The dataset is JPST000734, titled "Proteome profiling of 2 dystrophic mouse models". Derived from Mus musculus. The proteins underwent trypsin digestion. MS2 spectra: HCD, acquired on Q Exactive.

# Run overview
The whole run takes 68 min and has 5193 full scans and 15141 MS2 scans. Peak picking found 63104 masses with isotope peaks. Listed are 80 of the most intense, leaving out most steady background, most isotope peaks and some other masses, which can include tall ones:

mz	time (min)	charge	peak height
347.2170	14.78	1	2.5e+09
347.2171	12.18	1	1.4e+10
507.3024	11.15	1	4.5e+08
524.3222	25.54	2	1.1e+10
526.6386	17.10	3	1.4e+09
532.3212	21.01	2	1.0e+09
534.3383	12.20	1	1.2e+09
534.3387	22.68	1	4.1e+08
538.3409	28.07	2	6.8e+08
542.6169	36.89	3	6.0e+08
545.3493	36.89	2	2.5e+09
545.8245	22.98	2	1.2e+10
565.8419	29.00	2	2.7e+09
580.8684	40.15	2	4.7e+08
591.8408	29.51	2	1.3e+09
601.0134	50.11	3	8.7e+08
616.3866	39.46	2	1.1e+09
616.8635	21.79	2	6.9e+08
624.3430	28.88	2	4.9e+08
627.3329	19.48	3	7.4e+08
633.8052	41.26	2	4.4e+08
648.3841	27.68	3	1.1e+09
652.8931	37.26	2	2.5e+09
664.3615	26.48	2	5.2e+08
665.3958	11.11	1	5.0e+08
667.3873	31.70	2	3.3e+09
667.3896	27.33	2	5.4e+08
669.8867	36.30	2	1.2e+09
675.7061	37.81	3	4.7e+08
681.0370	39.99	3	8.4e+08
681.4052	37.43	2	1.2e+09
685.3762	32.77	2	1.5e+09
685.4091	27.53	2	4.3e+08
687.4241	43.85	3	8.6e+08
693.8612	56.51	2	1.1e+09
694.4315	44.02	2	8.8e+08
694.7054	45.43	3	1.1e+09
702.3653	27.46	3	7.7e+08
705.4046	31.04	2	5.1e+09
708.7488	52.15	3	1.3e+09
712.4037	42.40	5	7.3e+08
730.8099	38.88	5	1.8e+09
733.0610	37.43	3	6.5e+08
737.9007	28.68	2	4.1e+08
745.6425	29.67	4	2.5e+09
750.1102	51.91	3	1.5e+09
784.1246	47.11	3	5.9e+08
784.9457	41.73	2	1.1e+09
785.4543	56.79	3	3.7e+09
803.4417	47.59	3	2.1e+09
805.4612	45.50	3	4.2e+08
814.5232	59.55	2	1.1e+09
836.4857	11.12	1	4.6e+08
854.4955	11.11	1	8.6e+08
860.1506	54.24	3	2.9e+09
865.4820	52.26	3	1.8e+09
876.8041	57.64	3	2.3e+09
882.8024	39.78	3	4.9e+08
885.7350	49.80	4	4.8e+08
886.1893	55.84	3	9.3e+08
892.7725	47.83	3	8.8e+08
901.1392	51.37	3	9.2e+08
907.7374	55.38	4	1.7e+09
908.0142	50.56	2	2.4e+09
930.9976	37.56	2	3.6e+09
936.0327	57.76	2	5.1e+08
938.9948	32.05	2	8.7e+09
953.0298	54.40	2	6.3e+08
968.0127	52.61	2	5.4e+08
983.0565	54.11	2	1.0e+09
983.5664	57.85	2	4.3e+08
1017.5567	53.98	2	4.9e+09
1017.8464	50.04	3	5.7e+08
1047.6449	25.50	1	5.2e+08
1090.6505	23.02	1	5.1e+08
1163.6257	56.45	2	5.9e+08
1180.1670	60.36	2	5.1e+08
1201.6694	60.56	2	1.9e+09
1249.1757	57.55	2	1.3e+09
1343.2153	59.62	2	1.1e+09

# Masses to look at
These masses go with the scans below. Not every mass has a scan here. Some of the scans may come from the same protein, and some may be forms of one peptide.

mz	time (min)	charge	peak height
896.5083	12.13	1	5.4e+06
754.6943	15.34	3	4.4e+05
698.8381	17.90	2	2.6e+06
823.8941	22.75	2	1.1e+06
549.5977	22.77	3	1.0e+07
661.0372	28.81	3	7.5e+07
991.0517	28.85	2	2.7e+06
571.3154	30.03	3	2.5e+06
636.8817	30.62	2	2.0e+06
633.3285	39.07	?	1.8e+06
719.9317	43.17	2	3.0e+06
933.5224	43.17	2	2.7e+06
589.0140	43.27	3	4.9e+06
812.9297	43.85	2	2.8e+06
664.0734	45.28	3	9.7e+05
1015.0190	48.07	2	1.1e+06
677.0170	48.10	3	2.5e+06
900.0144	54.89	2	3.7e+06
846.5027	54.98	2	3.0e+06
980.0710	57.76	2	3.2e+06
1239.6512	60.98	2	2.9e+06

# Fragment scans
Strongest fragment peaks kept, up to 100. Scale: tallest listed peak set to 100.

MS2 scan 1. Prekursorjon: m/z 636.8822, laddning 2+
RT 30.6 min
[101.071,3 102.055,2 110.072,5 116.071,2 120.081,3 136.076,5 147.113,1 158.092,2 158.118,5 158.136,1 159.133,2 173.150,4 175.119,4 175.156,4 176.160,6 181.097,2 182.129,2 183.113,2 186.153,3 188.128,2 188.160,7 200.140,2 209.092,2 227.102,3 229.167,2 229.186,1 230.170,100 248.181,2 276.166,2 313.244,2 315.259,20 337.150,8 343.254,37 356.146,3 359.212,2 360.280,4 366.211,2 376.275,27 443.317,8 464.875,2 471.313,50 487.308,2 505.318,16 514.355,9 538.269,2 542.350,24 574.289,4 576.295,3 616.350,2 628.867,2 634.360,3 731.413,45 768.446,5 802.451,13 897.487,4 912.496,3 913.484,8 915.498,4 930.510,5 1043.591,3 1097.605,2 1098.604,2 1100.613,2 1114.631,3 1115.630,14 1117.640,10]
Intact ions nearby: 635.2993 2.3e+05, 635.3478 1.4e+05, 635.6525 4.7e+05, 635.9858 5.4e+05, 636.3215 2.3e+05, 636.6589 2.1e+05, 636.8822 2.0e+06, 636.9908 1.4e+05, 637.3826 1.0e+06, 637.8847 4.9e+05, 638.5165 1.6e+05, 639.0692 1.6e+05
Peak identities: {"y1": 376.28, "y2": 505.32, "y3": 634.36, "y4": 731.41, "y4 2+": 366.21, "y5": 802.45, "y6": 930.51, "b1": 343.25, "b2": 471.31, "b3": 542.35, "b5": 768.45, "b6": 897.49, "y2-H2O": 487.31, "y3-H2O": 616.35, "y6-H2O": 912.50, "y6-NH3": 913.48, "a1": 315.26, "a2": 443.32, "a3": 514.36, "internal-PE-H2O": 209.09, "internal-PE": 227.10, "internal-PEE": 356.15, "immonium Q": 101.07, "immonium E": 102.06, "cleaved tag": 230.17}
Proposed peptides:
1. [+229.1629]-LQAPEEK[+229.1629] [99%]
From: Beta-taxilin (Txlnb, Q8VBT1)

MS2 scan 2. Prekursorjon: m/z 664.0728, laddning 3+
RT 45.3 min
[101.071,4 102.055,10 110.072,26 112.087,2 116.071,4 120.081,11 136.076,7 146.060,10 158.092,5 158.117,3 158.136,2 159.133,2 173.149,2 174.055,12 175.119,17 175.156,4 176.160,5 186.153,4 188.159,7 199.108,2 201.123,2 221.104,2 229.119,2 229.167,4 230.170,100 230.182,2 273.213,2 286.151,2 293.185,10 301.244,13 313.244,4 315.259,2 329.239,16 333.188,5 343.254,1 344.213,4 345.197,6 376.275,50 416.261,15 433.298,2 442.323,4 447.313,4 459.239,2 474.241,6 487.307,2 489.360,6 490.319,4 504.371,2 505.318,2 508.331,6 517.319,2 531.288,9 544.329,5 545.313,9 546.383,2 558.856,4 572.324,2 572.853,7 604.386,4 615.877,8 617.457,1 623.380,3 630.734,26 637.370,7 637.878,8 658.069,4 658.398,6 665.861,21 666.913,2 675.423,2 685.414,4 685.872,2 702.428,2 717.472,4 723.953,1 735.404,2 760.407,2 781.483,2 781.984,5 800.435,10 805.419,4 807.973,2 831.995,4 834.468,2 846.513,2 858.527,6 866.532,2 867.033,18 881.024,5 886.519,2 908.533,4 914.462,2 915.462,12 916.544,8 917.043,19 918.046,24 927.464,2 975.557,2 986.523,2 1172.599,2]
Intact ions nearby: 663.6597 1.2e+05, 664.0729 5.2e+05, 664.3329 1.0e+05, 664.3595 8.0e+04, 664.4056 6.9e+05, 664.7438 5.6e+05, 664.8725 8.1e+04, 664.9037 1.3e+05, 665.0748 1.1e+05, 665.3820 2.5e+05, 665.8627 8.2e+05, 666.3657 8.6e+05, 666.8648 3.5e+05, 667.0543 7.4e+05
Peak identities: {"y1": 376.28, "y2": 604.39, "y3": 717.47, "y4": 846.51, "y5": 975.56, "y6 2+": 666.91, "b1": 329.24, "b3": 545.31, "b4": 658.40, "b5 2+": 508.33, "b6 2+": 572.85, "b7 2+": 637.37, "b9 2+": 807.97, "a1": 301.24, "a3": 517.32, "prec-H2O 3+": 658.07, "immonium E": 102.06, "cleaved tag": 230.17}
Proposed peptides:
1. [+229.1629]-VSELK[+229.1629]EELK[+100.0160]K[+229.1629] [85%]
From: Heterogeneous nuclear ribonucleoprotein U (Hnrnpu, Q8VEK3)

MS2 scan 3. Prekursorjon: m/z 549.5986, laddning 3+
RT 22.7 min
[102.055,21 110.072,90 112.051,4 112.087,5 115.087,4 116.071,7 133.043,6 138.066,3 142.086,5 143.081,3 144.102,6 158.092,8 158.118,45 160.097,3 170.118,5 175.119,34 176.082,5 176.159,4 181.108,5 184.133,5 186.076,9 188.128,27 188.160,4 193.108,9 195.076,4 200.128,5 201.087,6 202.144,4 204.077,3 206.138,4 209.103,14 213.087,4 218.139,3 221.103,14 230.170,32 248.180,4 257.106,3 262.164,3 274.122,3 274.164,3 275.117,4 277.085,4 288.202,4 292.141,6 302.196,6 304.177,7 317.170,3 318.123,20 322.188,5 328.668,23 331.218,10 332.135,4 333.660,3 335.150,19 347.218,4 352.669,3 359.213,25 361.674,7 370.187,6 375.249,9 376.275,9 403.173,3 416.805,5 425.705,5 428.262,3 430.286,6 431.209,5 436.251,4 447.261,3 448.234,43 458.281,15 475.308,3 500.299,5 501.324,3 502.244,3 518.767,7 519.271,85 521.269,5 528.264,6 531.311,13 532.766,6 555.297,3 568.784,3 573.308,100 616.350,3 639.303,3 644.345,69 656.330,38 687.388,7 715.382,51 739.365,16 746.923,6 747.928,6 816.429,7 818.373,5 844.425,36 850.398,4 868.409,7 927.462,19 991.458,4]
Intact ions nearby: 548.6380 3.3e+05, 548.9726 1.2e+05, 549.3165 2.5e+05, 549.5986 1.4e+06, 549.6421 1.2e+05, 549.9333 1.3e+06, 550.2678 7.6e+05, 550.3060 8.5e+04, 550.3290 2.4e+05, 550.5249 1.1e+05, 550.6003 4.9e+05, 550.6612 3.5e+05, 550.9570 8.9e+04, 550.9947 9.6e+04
Peak identities: {"y1": 175.12, "y2": 335.15, "y3": 448.23, "y4": 519.27, "y5": 656.33, "y5 2+": 328.67, "b1": 359.21, "b2": 458.28, "b3": 573.31, "b4": 644.35, "b5": 715.38, "b6": 844.43, "b7": 991.46, "y1-NH3": 158.09, "y2-NH3": 318.12, "y3-NH3": 431.21, "y4-NH3": 502.24, "y5-NH3": 639.30, "y6-CH4SO": 739.37, "y7-CH4SO": 868.41, "b3-H2O": 555.30, "b7-CH4SO": 927.46, "a1": 331.22, "a2": 430.29, "a4": 616.35, "a5": 687.39, "a6": 816.43, "prec-CH4SO 3+": 528.26, "internal-AA-CO": 115.09, "internal-AA": 143.08, "internal-HA-CO": 181.11, "internal-AE": 201.09, "internal-HA": 209.10, "internal-IC[+57.0215]": 274.12, "internal-EM[+15.9949]": 277.09, "internal-HAI": 322.19, "immonium E": 102.06, "immonium H": 110.07, "immonium R-NH3": 112.09, "immonium C(cam)": 133.04, "cleaved tag": 230.17}
Proposed peptides:
1. [+229.1629]-EVDAAEM[+15.9949]HAIC[+57.0215]R [99%]
From: Extracellular superoxide dismutase [Cu-Zn] (Sod3, O09164)

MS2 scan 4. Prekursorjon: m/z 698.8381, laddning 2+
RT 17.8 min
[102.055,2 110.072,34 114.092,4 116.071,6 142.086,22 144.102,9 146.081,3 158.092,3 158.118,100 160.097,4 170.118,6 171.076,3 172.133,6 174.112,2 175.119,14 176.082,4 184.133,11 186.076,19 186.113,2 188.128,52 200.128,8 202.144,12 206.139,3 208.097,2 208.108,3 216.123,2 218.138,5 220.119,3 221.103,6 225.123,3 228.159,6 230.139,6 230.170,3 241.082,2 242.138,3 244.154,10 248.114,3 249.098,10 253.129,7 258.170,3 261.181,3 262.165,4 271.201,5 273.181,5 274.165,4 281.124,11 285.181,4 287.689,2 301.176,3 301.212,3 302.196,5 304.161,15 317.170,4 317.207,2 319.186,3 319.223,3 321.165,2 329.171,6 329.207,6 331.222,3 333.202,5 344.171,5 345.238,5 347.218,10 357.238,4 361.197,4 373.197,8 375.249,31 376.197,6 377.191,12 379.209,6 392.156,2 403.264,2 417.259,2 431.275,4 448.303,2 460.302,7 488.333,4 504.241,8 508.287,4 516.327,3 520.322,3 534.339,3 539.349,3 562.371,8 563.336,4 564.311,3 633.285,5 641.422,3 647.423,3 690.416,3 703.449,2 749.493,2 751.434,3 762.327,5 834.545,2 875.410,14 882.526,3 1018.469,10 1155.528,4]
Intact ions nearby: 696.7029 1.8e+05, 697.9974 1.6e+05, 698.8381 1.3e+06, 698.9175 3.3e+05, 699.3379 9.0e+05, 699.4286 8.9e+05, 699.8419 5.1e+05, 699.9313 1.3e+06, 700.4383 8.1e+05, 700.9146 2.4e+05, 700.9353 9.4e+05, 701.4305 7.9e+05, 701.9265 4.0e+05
Peak identities: nothing assigned
Proposed peptides: unknown

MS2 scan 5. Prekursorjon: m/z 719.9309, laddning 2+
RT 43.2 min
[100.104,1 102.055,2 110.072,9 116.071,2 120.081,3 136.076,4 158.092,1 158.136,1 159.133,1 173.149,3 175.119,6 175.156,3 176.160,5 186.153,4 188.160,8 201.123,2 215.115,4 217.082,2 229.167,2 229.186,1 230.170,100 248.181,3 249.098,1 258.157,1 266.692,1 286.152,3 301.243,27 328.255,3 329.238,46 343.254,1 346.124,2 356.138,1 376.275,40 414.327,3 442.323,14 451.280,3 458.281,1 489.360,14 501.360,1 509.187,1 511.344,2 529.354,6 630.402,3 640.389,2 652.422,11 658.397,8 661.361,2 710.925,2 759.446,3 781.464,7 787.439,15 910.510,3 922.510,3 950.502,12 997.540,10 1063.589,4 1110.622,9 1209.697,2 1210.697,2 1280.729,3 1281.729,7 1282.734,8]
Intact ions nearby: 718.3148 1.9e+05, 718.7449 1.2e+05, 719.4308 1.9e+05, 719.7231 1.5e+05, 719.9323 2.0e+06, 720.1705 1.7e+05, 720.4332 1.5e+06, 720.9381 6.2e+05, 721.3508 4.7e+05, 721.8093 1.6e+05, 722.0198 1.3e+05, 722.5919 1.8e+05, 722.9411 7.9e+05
Peak identities: {"y1": 376.28, "y2": 489.36, "y3": 652.42, "y4": 781.46, "y5": 910.51, "y6": 997.54, "y7": 1110.62, "b1": 329.24, "b2": 442.32, "b3": 529.35, "b4": 658.40, "b5": 787.44, "b6": 950.50, "b7": 1063.59, "b3-H2O": 511.34, "b4-H2O": 640.39, "a1": 301.24, "a2": 414.33, "a3": 501.36, "a4": 630.40, "a5": 759.45, "a6": 922.51, "prec-H2O 2+": 710.93, "internal-IS": 201.12, "internal-SE": 217.08, "internal-SEE": 346.12, "internal-SEEY": 509.19, "immonium E": 102.06, "immonium Y": 136.08, "cleaved tag": 230.17}
Proposed peptides:
1. [+229.1629]-VISEEYIK[+229.1629] [99%]
From: Archaemetzincin-2 (Amz2, Q400C8)

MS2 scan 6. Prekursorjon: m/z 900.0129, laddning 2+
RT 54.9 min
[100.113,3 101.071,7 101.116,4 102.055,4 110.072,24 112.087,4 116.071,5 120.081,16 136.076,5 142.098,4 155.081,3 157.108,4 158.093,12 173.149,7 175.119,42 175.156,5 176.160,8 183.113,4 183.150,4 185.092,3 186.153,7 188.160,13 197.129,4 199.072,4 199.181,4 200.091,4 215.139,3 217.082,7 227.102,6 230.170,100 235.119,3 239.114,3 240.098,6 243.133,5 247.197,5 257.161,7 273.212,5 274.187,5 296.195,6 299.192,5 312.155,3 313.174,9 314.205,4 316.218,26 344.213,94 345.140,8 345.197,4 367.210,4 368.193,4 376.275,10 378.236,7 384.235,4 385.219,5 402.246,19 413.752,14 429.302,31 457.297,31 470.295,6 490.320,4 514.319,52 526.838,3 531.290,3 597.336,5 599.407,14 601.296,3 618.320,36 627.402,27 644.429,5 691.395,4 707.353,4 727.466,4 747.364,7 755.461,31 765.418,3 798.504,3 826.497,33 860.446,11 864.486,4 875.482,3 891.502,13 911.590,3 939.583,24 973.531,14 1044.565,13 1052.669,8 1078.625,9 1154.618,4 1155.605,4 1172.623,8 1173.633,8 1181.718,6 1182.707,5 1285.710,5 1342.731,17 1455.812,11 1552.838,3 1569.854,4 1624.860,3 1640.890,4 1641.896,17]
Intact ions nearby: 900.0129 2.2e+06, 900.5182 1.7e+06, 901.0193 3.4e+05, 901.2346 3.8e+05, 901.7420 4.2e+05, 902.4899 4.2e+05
Peak identities: {"y1": 175.12, "y2": 274.19, "y3": 402.25, "y4": 531.29, "y5": 618.32, "y6": 747.36, "y7": 860.45, "y8": 973.53, "y9": 1044.57, "y10": 1172.62, "y11": 1285.71, "y12": 1342.73, "y13": 1455.81, "b1": 344.21, "b2": 457.30, "b3": 514.32, "b4": 627.40, "b5": 755.46, "b6": 826.50, "b7": 939.58, "b8": 1052.67, "b9": 1181.72, "y1-H2O": 157.11, "y1-NH3": 158.09, "y2-NH3": 257.16, "y3-H2O": 384.24, "y3-NH3": 385.22, "y5-NH3": 601.30, "y10-H2O": 1154.62, "y10-NH3": 1155.61, "a1": 316.22, "a2": 429.30, "a4": 599.41, "a5": 727.47, "a6": 798.50, "a7": 911.59, "prec-NH3 2+": 891.50, "internal-ES-H2O": 199.07, "internal-LE-CO": 215.14, "internal-ES": 217.08, "internal-LE": 243.13, "internal-SEQ": 345.14, "immonium Q": 101.07, "immonium E": 102.06, "immonium R-NH3": 112.09, "cleaved tag": 230.17, "y10 M+1": 1173.63}
Proposed peptides:
1. [+229.1629]-NLGLQALLESEQVR [99%]
From: A-kinase anchor protein 9 (Akap9, Q70FJ1)

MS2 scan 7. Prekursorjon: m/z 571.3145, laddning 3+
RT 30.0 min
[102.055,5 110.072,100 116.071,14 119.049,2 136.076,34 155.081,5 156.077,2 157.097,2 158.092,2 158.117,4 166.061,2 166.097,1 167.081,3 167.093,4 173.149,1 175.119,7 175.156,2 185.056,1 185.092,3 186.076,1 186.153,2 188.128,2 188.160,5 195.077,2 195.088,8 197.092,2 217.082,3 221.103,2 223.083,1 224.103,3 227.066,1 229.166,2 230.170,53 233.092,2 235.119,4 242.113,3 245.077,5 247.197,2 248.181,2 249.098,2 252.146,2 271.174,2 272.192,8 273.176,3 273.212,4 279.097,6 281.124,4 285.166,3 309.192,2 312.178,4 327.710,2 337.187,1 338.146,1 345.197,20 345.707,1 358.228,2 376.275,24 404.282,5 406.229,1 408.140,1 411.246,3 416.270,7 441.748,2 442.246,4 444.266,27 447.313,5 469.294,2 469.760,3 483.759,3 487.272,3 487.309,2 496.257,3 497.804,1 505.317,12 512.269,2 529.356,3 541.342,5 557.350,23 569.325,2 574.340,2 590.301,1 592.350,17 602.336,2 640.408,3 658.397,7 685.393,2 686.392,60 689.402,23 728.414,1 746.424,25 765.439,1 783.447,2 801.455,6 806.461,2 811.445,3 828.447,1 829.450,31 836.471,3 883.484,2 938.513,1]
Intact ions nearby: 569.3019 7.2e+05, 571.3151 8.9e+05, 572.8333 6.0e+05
Peak identities: {"y1": 376.28, "y2": 505.32, "y3": 592.35, "y4": 689.40, "y5": 746.42, "y6": 883.48, "y6 2+": 442.25, "b1": 345.20, "b2": 444.27, "b3": 557.35, "b4": 686.39, "b5": 829.45, "b6 2+": 483.76, "b7 2+": 512.27, "y2-H2O": 487.31, "y3-H2O": 574.34, "y5-H2O": 728.41, "b5-H2O": 811.45, "a2": 416.27, "a3": 529.36, "a4": 658.40, "a5": 801.46, "internal-GP": 155.08, "internal-PS-CO": 157.10, "internal-PS-H2O": 167.08, "internal-HG-CO": 167.09, "internal-PS": 185.09, "internal-HG": 195.09, "internal-SE": 217.08, "internal-GPS-H2O": 224.10, "internal-GPS": 242.11, "internal-E[+14.0157]H": 281.12, "internal-E[+14.0157]HG": 338.15, "immonium E": 102.06, "immonium H": 110.07, "cleaved tag": 230.17}
Proposed peptides:
1. [+229.1629]-DVIEE[+14.0157]HGPSEK[+229.1629] [90%]
From: RNA-binding protein FXR1 (Fxr1, Q61584)

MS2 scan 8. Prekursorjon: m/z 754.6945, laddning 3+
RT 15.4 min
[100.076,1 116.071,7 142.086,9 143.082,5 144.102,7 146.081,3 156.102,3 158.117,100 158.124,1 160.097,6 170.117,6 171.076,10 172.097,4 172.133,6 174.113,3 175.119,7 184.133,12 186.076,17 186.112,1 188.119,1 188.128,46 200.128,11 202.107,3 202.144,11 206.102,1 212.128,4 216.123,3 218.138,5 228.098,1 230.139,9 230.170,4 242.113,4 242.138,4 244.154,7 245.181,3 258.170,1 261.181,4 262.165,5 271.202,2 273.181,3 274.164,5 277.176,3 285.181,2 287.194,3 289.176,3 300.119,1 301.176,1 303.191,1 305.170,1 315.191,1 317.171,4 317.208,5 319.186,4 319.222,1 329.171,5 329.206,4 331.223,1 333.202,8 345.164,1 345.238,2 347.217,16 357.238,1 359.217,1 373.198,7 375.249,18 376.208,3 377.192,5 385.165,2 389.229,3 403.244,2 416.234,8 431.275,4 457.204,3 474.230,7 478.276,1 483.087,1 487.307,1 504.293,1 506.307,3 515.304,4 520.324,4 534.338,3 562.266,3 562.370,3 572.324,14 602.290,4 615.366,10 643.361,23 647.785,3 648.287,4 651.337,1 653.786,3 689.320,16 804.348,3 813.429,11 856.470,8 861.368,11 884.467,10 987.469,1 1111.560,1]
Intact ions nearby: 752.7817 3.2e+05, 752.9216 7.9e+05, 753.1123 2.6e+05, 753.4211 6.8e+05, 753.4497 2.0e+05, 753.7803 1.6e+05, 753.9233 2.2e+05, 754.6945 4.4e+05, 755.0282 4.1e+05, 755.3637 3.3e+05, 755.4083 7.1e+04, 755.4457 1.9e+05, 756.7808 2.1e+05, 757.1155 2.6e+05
Peak identities: nothing assigned
Proposed peptides: no peptide assigned

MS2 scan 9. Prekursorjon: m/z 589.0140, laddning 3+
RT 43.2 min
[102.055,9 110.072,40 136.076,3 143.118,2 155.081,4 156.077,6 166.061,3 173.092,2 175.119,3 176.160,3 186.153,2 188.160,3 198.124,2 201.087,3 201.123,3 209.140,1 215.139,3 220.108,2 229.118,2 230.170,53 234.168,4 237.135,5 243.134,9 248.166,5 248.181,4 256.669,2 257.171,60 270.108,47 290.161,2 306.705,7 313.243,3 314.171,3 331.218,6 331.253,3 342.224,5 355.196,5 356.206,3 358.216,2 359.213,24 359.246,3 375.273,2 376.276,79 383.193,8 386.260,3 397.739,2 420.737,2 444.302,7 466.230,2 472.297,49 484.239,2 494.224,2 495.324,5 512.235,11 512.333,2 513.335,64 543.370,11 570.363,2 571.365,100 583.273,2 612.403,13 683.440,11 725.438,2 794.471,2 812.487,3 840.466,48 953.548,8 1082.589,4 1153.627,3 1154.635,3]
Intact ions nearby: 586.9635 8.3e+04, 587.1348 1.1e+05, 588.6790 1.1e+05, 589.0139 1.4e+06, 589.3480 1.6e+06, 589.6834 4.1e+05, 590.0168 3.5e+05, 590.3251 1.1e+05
Peak identities: {"y1": 376.28, "y2": 513.34, "y2 2+": 257.17, "y3": 612.40, "y3 2+": 306.71, "y4": 683.44, "y4 2+": 342.22, "y5": 812.49, "b1": 359.21, "b2": 472.30, "b3": 571.37, "b5": 725.44, "b6": 840.47, "b7": 953.55, "b8": 1082.59, "b9": 1153.63, "y1-NH3": 359.25, "y2-H2O": 495.32, "y5-H2O": 794.47, "y5-H2O 2+": 397.74, "a1": 331.22, "a2": 444.30, "a3": 543.37, "internal-PG": 155.08, "internal-EA-CO": 173.09, "internal-EA": 201.09, "internal-DL-CO": 201.12, "internal-VH-CO": 209.14, "internal-LE-CO": 215.14, "internal-DL": 229.12, "internal-VH": 237.14, "internal-LE": 243.13, "internal-PGD": 270.11, "internal-LEA": 314.17, "internal-PGDL": 383.19, "internal-PGDLE": 512.24, "internal-PGDLEA": 583.27, "immonium E": 102.06, "immonium H": 110.07, "cleaved tag": 230.17, "b9 M+1": 1154.64}
Proposed peptides:
1. [+229.1629]-ELVPGDLEAVHK[+229.1629] [99%]
From: Solute carrier family 38 member 10 (Slc38a10, Q5I012)

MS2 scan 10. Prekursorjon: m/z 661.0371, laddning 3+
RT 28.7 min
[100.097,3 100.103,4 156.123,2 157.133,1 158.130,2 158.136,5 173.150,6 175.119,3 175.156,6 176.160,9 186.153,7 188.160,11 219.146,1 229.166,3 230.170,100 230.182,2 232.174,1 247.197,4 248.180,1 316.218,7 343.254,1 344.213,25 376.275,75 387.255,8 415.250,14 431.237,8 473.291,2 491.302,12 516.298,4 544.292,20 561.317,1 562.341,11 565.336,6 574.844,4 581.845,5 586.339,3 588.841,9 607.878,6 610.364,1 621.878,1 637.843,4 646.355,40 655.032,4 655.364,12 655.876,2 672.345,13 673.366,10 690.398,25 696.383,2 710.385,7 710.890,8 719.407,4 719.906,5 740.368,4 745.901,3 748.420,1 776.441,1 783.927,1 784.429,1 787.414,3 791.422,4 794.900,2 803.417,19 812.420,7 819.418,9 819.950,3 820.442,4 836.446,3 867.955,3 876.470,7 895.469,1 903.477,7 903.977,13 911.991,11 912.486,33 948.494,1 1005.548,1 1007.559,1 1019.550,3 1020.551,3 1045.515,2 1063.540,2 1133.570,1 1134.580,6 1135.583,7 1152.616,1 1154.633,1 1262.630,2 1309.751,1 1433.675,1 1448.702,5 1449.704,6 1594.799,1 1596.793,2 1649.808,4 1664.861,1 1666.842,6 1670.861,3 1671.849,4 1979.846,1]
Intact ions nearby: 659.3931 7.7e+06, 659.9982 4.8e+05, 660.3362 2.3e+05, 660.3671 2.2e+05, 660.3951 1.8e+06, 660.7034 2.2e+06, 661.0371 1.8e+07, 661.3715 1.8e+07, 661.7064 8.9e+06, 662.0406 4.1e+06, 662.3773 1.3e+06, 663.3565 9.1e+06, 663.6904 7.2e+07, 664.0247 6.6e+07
Peak identities: {"y1": 376.28, "y2": 491.30, "y3": 562.34, "y4": 690.40, "y6 2+": 581.85, "y7": 1309.75, "y8 2+": 719.41, "y9 2+": 783.93, "b1": 344.21, "b2": 415.25, "b3": 544.29, "b4": 672.35, "b5": 819.42, "b6 2+": 588.84, "b7 2+": 646.36, "b8 2+": 710.39, "b9 2+": 745.90, "b10 2+": 803.42, "y2-H2O": 473.29, "y4-NH3": 673.37, "y5-H2O": 787.41, "y8-NH3 2+": 710.89, "b7-NH3 2+": 637.84, "b10-NH3 2+": 794.90, "a1": 316.22, "a2": 387.26, "a3": 516.30, "a5": 791.42, "prec-H2O 3+": 655.03, "prec-NH3 3+": 655.36, "internal-QFK[+229.1629]D": 748.42, "cleaved tag": 230.17, "y8 2+ M+1": 719.91, "y9 2+ M+1": 784.43}
Proposed peptides:
1. [+229.1629]-NAEQFK[+229.1629]DQADK[+229.1629] [99%]
From: Myosin-9 (Myh9, Q8VDD5)

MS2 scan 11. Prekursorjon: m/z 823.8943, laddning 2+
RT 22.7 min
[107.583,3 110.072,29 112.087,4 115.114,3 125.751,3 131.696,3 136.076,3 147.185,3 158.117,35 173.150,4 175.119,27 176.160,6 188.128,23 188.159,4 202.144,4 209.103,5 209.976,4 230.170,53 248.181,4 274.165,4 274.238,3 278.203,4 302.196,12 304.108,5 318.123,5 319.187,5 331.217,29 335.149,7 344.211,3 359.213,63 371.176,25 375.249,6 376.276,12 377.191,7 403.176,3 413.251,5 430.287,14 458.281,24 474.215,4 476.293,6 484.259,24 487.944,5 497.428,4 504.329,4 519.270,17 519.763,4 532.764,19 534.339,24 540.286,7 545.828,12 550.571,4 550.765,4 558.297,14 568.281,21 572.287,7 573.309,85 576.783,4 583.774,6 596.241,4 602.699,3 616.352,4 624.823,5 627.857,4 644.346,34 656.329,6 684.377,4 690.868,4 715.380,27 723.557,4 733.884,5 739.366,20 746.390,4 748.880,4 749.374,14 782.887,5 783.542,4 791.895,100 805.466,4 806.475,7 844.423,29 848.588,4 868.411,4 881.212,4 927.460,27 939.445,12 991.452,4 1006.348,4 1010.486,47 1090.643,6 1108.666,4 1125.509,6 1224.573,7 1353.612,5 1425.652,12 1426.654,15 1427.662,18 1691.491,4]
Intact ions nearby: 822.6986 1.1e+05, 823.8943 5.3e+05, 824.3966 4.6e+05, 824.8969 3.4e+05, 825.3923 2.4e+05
The same neutral mass as scan 3, in a different charge state and at about the same time. Shared peaks include scan 3's b4, b5, b6, b7, y1, y2, y4 and y5.
Peak identities: {"y1": 175.12, "y2": 335.15, "y4": 519.27, "y5": 656.33, "b1": 359.21, "b2": 458.28, "b3": 573.31, "b4": 644.35, "b5": 715.38, "b6": 844.42, "b7": 991.45, "y2-NH3": 318.12, "y6-CH4SO": 739.37, "y7-CH4SO": 868.41, "y8-CH4SO": 939.45, "y9-CH4SO": 1010.49, "y10-CH4SO": 1125.51, "y11-CH4SO": 1224.57, "b7-CH4SO": 927.46, "a1": 331.22, "a2": 430.29, "a4": 616.35, "prec-CH4SO 2+": 791.90, "immonium H": 110.07, "immonium R-NH3": 112.09, "cleaved tag": 230.17}
Proposed peptides:
1. [+229.1629]-EVDAAEM[+15.9949]HAIC[+57.0215]R [99%]
From: Extracellular superoxide dismutase [Cu-Zn] (Sod3, O09164)

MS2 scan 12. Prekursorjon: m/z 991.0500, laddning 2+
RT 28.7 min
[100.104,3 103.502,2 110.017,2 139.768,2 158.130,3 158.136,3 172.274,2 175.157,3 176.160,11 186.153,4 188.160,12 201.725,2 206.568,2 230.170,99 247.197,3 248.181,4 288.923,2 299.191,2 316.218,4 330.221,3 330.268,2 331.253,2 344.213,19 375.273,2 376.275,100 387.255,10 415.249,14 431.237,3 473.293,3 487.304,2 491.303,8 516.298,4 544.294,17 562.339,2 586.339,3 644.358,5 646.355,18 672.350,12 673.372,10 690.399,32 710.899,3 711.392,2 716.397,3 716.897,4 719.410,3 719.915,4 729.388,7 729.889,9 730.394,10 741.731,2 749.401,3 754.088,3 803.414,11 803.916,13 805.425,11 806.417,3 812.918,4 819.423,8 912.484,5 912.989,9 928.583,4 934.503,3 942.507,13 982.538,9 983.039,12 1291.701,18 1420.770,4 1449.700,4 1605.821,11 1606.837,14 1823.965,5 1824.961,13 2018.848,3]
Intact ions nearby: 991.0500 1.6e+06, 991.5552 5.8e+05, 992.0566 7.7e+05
The same neutral mass as scan 10, in a different charge state and at about the same time. Recurring here: scan 10's b5, b7 2+, b10 2+, y1, y2, y3, y4 and y8 2+.
Peak identities: {"y1": 376.28, "y2": 491.30, "y3": 562.34, "y4": 690.40, "y5": 805.43, "y8 2+": 719.41, "b1": 344.21, "b2": 415.25, "b3": 544.29, "b4": 672.35, "b5": 819.42, "b7": 1291.70, "b7 2+": 646.36, "b10": 1605.82, "b10 2+": 803.41, "y2-H2O": 473.29, "y4-NH3": 673.37, "y8-NH3": 1420.77, "y8-NH3 2+": 710.90, "a1": 316.22, "a2": 387.26, "a3": 516.30, "a4": 644.36, "prec-NH3 2+": 982.54, "cleaved tag": 230.17, "y8 2+ M+1": 719.92, "b10 2+ M+1": 803.92, "prec-NH3 2+ M+1": 983.04, "b10 M+1": 1606.84}
Proposed peptides:
1. [+229.1629]-NAEQFK[+229.1629]DQADK[+229.1629] [99%]
From: Myosin-9 (Myh9, Q8VDD5)

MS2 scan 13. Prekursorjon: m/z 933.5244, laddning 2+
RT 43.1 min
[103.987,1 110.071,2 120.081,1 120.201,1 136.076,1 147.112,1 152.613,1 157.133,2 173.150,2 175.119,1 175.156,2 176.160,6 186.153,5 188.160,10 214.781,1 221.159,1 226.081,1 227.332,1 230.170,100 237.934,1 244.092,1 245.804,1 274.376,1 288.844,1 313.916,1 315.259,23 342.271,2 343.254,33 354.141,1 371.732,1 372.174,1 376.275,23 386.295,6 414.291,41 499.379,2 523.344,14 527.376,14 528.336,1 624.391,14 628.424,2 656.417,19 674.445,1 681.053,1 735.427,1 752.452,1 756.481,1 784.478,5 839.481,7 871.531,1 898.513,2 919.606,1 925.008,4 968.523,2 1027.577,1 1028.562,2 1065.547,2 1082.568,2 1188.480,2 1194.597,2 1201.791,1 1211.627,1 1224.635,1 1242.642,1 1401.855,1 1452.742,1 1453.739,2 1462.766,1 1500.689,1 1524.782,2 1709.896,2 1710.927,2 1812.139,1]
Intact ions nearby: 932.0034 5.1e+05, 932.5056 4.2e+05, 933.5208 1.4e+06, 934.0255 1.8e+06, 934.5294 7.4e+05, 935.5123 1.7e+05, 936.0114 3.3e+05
Peak identities: {"y1": 376.28, "y2": 523.34, "y3": 624.39, "y4": 752.45, "y5": 839.48, "y6": 968.52, "y7": 1082.57, "y10": 1452.74, "b1": 343.25, "b2": 414.29, "b3": 527.38, "b4": 656.42, "b5": 784.48, "b6": 898.51, "b9": 1242.64, "y4-NH3": 735.43, "y7-NH3": 1065.55, "b9-H2O": 1224.64, "a1": 315.26, "a2": 386.30, "a3": 499.38, "a4": 628.42, "a5": 756.48, "prec-NH3 2+": 925.01, "internal-NE-H2O": 226.08, "internal-NE": 244.09, "immonium F": 120.08, "cleaved tag": 230.17, "y10 M+1": 1453.74}
Proposed peptides:
1. [+229.1629]-IALEQNESQTFK[+229.1629] [99%]
From: Kinesin-like protein KIF13A (Kif13a, Q9EQW7)

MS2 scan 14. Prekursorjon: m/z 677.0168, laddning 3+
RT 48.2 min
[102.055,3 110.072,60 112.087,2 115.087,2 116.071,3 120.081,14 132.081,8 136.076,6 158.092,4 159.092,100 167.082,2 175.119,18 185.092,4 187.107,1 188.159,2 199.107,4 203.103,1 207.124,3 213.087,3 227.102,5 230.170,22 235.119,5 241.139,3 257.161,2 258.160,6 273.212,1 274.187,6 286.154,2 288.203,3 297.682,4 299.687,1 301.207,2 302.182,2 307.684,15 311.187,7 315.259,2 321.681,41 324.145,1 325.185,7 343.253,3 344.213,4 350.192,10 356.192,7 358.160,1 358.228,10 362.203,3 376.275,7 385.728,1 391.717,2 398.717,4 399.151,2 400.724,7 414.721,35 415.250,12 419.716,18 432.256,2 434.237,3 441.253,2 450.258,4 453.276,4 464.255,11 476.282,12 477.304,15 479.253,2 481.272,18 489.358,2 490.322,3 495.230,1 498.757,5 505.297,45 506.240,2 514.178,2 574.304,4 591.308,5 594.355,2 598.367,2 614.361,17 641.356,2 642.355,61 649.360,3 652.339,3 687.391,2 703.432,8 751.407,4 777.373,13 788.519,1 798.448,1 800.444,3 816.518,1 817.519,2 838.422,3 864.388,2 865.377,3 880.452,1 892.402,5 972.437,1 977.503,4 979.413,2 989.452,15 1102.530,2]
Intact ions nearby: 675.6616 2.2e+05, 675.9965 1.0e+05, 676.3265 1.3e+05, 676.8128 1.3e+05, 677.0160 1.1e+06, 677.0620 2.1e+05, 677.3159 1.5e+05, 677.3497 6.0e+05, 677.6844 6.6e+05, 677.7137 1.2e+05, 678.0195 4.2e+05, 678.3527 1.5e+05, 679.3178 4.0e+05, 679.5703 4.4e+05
Peak identities: {"y1": 175.12, "y2": 274.19, "y4": 476.28, "y5": 591.31, "y7": 777.37, "y8": 892.40, "y9": 989.45, "y9 2+": 495.23, "y10": 1102.53, "b1": 301.21, "b2": 358.23, "b3": 505.30, "b4": 642.36, "b4 2+": 321.68, "b5 2+": 414.72, "b6 2+": 464.26, "y1-NH3": 158.09, "y2-NH3": 257.16, "a1": 273.21, "a3": 477.30, "a4": 614.36, "internal-PD-CO": 185.09, "internal-TT": 203.10, "internal-PD": 213.09, "internal-WV-CO": 258.16, "internal-WV": 286.15, "internal-HW": 324.15, "internal-PDGE": 399.15, "internal-PDGED": 514.18, "immonium E": 102.06, "immonium H": 110.07, "immonium R-NH3": 112.09, "immonium F": 120.08, "immonium W": 159.09, "cleaved tag": 230.17}
Proposed peptides:
1. [+229.1629]-AGFHWVIPDGEDTTVR [99%]
From: Deoxyribonuclease-1-like 1 (Dnase1l1, Q9D7J6)

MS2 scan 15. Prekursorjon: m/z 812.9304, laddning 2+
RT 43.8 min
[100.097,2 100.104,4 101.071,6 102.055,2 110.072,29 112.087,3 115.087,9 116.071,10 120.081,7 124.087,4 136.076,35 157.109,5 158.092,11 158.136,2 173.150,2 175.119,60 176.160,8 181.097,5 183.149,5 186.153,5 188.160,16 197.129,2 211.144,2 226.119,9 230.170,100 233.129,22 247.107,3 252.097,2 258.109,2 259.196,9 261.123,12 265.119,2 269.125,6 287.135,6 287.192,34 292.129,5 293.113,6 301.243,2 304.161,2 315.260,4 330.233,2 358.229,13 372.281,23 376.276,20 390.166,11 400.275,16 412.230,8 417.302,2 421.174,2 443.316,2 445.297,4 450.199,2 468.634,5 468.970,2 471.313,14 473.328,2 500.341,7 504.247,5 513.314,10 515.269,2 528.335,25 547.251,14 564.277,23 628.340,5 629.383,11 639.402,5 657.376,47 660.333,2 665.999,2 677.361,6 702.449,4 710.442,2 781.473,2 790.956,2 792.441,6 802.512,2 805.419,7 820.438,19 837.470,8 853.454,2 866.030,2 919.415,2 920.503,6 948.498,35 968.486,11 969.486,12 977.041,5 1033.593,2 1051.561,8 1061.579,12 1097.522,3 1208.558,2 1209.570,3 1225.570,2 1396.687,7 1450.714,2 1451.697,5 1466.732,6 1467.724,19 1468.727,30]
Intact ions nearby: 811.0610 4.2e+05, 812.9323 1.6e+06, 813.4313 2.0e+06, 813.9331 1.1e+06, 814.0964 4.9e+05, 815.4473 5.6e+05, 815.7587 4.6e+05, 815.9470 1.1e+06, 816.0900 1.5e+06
Peak identities: {"y1": 175.12, "y2": 304.16, "y4": 564.28, "y5": 677.36, "y6": 805.42, "y7": 968.49, "y8": 1097.52, "b1": 287.19, "b2": 400.28, "b3": 528.34, "b4": 657.38, "b5": 820.44, "b6": 948.50, "b7": 1061.58, "y1-H2O": 157.11, "y1-NH3": 158.09, "y2-NH3": 287.14, "y3-NH3": 450.20, "y4-NH3": 547.25, "y5-NH3": 660.33, "y9-NH3": 1208.56, "a1": 259.20, "a2": 372.28, "a3": 500.34, "a4": 629.38, "a5": 792.44, "a6": 920.50, "a7": 1033.59, "internal-LP-CO": 183.15, "internal-LP": 211.14, "internal-PY-CO": 233.13, "internal-QE": 258.11, "internal-PY": 261.12, "internal-EY-CO": 265.12, "internal-YQ": 292.13, "internal-EY": 293.11, "internal-PYQ[+0.9840]": 390.17, "internal-QEY": 421.17, "immonium Q": 101.07, "immonium E": 102.06, "immonium R-NH3": 112.09, "immonium Y": 136.08, "cleaved tag": 230.17, "y7 M+1": 969.49, "y9-NH3 M+1": 1209.57}
Proposed peptides:
1. [+229.1629]-GLQEYQLPYQ[+0.9840]R [99%]
From: Telethonin (Tcap, O70548)

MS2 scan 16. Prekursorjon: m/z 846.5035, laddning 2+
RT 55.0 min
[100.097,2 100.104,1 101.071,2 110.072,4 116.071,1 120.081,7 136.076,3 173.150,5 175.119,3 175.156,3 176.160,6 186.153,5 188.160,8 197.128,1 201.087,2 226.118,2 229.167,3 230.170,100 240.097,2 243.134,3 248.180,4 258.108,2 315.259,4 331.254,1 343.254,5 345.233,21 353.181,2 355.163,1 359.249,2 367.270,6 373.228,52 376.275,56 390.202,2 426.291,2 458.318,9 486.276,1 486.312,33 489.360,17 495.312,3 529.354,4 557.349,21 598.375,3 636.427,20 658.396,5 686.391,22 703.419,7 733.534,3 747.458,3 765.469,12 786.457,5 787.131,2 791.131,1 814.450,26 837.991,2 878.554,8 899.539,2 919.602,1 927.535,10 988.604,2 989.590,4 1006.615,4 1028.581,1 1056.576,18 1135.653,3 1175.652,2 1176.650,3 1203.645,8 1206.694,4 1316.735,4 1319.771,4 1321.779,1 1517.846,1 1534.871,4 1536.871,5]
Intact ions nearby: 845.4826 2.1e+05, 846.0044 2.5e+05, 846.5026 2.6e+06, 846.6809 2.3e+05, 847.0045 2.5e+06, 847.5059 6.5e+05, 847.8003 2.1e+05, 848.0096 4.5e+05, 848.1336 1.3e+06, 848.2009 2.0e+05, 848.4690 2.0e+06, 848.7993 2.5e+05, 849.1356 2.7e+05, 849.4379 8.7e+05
Peak identities: {"y1": 376.28, "y2": 489.36, "y3": 636.43, "y4": 765.47, "y5": 878.55, "y6": 1006.62, "y7": 1135.65, "y8": 1206.69, "y9": 1319.77, "b1": 373.23, "b2": 486.31, "b3": 557.35, "b4": 686.39, "b5": 814.45, "b6": 927.54, "b7": 1056.58, "b8": 1203.65, "b9": 1316.74, "y1-NH3": 359.25, "y4-H2O": 747.46, "y6-H2O": 988.60, "y6-NH3": 989.59, "a1": 345.23, "a2": 458.32, "a3": 529.35, "a4": 658.40, "a5": 786.46, "a6": 899.54, "a7": 1028.58, "a8": 1175.65, "prec-NH3 2+": 837.99, "internal-AE": 201.09, "internal-EQ-H2O": 240.10, "internal-LE": 243.13, "internal-EQ": 258.11, "internal-LEF": 390.20, "immonium Q": 101.07, "immonium F": 120.08, "cleaved tag": 230.17}
Proposed peptides:
1. [+229.1629]-E[+14.0157]LAEQLEFIK[+229.1629] [90%]
From: Laminin subunit beta-1 (Lamb1, P02469)

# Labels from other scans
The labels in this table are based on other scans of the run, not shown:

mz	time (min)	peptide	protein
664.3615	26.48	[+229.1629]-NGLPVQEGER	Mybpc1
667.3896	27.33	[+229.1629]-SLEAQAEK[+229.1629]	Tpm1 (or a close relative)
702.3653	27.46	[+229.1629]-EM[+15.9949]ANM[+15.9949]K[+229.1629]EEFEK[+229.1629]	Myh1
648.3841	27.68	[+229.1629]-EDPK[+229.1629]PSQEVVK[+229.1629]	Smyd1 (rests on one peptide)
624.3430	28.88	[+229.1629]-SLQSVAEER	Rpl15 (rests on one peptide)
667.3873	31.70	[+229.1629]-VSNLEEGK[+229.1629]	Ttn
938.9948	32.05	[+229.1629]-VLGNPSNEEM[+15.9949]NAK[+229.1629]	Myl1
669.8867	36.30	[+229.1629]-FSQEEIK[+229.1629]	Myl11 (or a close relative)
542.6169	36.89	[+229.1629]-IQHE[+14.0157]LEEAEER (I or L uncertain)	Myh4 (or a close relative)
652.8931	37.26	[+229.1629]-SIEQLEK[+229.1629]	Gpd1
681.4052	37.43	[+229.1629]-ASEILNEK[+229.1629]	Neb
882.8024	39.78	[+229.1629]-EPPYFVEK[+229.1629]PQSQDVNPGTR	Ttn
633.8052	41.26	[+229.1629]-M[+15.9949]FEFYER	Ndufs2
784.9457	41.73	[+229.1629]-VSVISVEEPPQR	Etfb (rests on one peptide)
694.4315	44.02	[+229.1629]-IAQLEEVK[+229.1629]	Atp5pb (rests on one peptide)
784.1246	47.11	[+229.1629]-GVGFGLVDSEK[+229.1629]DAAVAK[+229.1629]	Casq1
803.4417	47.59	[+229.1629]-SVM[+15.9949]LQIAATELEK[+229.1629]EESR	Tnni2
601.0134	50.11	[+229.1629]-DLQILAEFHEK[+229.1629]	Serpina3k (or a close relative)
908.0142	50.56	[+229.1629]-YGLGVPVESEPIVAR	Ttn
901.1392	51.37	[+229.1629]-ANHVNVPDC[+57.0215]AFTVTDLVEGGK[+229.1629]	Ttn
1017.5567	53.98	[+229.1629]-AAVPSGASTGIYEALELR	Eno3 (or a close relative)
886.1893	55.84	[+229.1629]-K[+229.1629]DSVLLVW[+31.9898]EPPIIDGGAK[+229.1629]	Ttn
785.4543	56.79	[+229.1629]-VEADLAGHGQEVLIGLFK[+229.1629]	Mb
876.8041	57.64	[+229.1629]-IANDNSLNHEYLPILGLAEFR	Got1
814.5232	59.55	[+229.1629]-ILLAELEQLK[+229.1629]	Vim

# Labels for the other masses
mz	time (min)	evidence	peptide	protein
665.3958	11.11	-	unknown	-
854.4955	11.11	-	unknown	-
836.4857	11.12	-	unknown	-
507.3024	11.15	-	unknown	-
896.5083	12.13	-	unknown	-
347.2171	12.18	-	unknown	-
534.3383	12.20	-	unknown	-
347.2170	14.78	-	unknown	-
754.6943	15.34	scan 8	unknown	-
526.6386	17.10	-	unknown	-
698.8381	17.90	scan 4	unknown	-
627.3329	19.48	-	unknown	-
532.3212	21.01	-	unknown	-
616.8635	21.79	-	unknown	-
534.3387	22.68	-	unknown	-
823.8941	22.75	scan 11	[+229.1629]-EVDAAEM[+15.9949]HAIC[+57.0215]R	Sod3
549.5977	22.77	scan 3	[+229.1629]-EVDAAEM[+15.9949]HAIC[+57.0215]R	Sod3
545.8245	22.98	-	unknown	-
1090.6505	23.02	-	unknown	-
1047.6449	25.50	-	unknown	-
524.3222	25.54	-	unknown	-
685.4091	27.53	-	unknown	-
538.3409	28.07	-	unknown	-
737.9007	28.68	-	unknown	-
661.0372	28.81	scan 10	[+229.1629]-NAEQFK[+229.1629]DQADK[+229.1629]	Myh9
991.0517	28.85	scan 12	[+229.1629]-NAEQFK[+229.1629]DQADK[+229.1629]	Myh9
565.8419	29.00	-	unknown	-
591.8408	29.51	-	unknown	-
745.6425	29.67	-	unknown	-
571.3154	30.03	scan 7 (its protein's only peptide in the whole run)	[+229.1629]-DVIEE[+14.0157]HGPSEK[+229.1629]	Fxr1 (rests on one peptide)
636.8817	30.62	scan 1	[+229.1629]-LQAPEEK[+229.1629]	Txlnb
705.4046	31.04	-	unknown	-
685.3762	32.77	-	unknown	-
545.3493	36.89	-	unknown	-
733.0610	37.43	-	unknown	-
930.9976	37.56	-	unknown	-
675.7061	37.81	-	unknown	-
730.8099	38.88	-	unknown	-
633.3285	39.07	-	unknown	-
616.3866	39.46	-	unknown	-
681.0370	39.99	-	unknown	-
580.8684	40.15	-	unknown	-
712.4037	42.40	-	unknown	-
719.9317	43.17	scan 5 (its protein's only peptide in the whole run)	[+229.1629]-VISEEYIK[+229.1629]	Amz2 (rests on one peptide)
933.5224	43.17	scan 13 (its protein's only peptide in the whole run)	[+229.1629]-IALEQNESQTFK[+229.1629]	Kif13a (rests on one peptide)
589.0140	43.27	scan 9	[+229.1629]-ELVPGDLEAVHK[+229.1629]	Slc38a10
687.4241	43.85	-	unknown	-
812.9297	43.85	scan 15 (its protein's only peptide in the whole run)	[+229.1629]-GLQEYQLPYQ[+0.9840]R	Tcap (rests on one peptide)
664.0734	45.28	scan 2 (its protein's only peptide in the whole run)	[+229.1629]-VSELK[+229.1629]EELK[+100.0160]K[+229.1629]	Hnrnpu (rests on one peptide)
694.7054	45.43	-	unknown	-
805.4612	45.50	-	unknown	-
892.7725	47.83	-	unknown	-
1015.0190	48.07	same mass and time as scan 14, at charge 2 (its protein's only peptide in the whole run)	[+229.1629]-AGFHWVIPDGEDTTVR	Dnase1l1 (rests on one peptide)
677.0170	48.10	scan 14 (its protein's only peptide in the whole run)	[+229.1629]-AGFHWVIPDGEDTTVR	Dnase1l1 (rests on one peptide)
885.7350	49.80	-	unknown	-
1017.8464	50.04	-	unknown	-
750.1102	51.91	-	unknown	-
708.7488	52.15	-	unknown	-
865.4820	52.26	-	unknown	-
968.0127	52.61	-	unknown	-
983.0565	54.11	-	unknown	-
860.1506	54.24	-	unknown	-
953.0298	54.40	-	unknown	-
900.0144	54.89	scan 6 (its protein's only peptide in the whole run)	[+229.1629]-NLGLQALLESEQVR	Akap9 (rests on one peptide)
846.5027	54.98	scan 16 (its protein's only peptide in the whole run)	[+229.1629]-E[+14.0157]LAEQLEFIK[+229.1629]	Lamb1 (rests on one peptide)
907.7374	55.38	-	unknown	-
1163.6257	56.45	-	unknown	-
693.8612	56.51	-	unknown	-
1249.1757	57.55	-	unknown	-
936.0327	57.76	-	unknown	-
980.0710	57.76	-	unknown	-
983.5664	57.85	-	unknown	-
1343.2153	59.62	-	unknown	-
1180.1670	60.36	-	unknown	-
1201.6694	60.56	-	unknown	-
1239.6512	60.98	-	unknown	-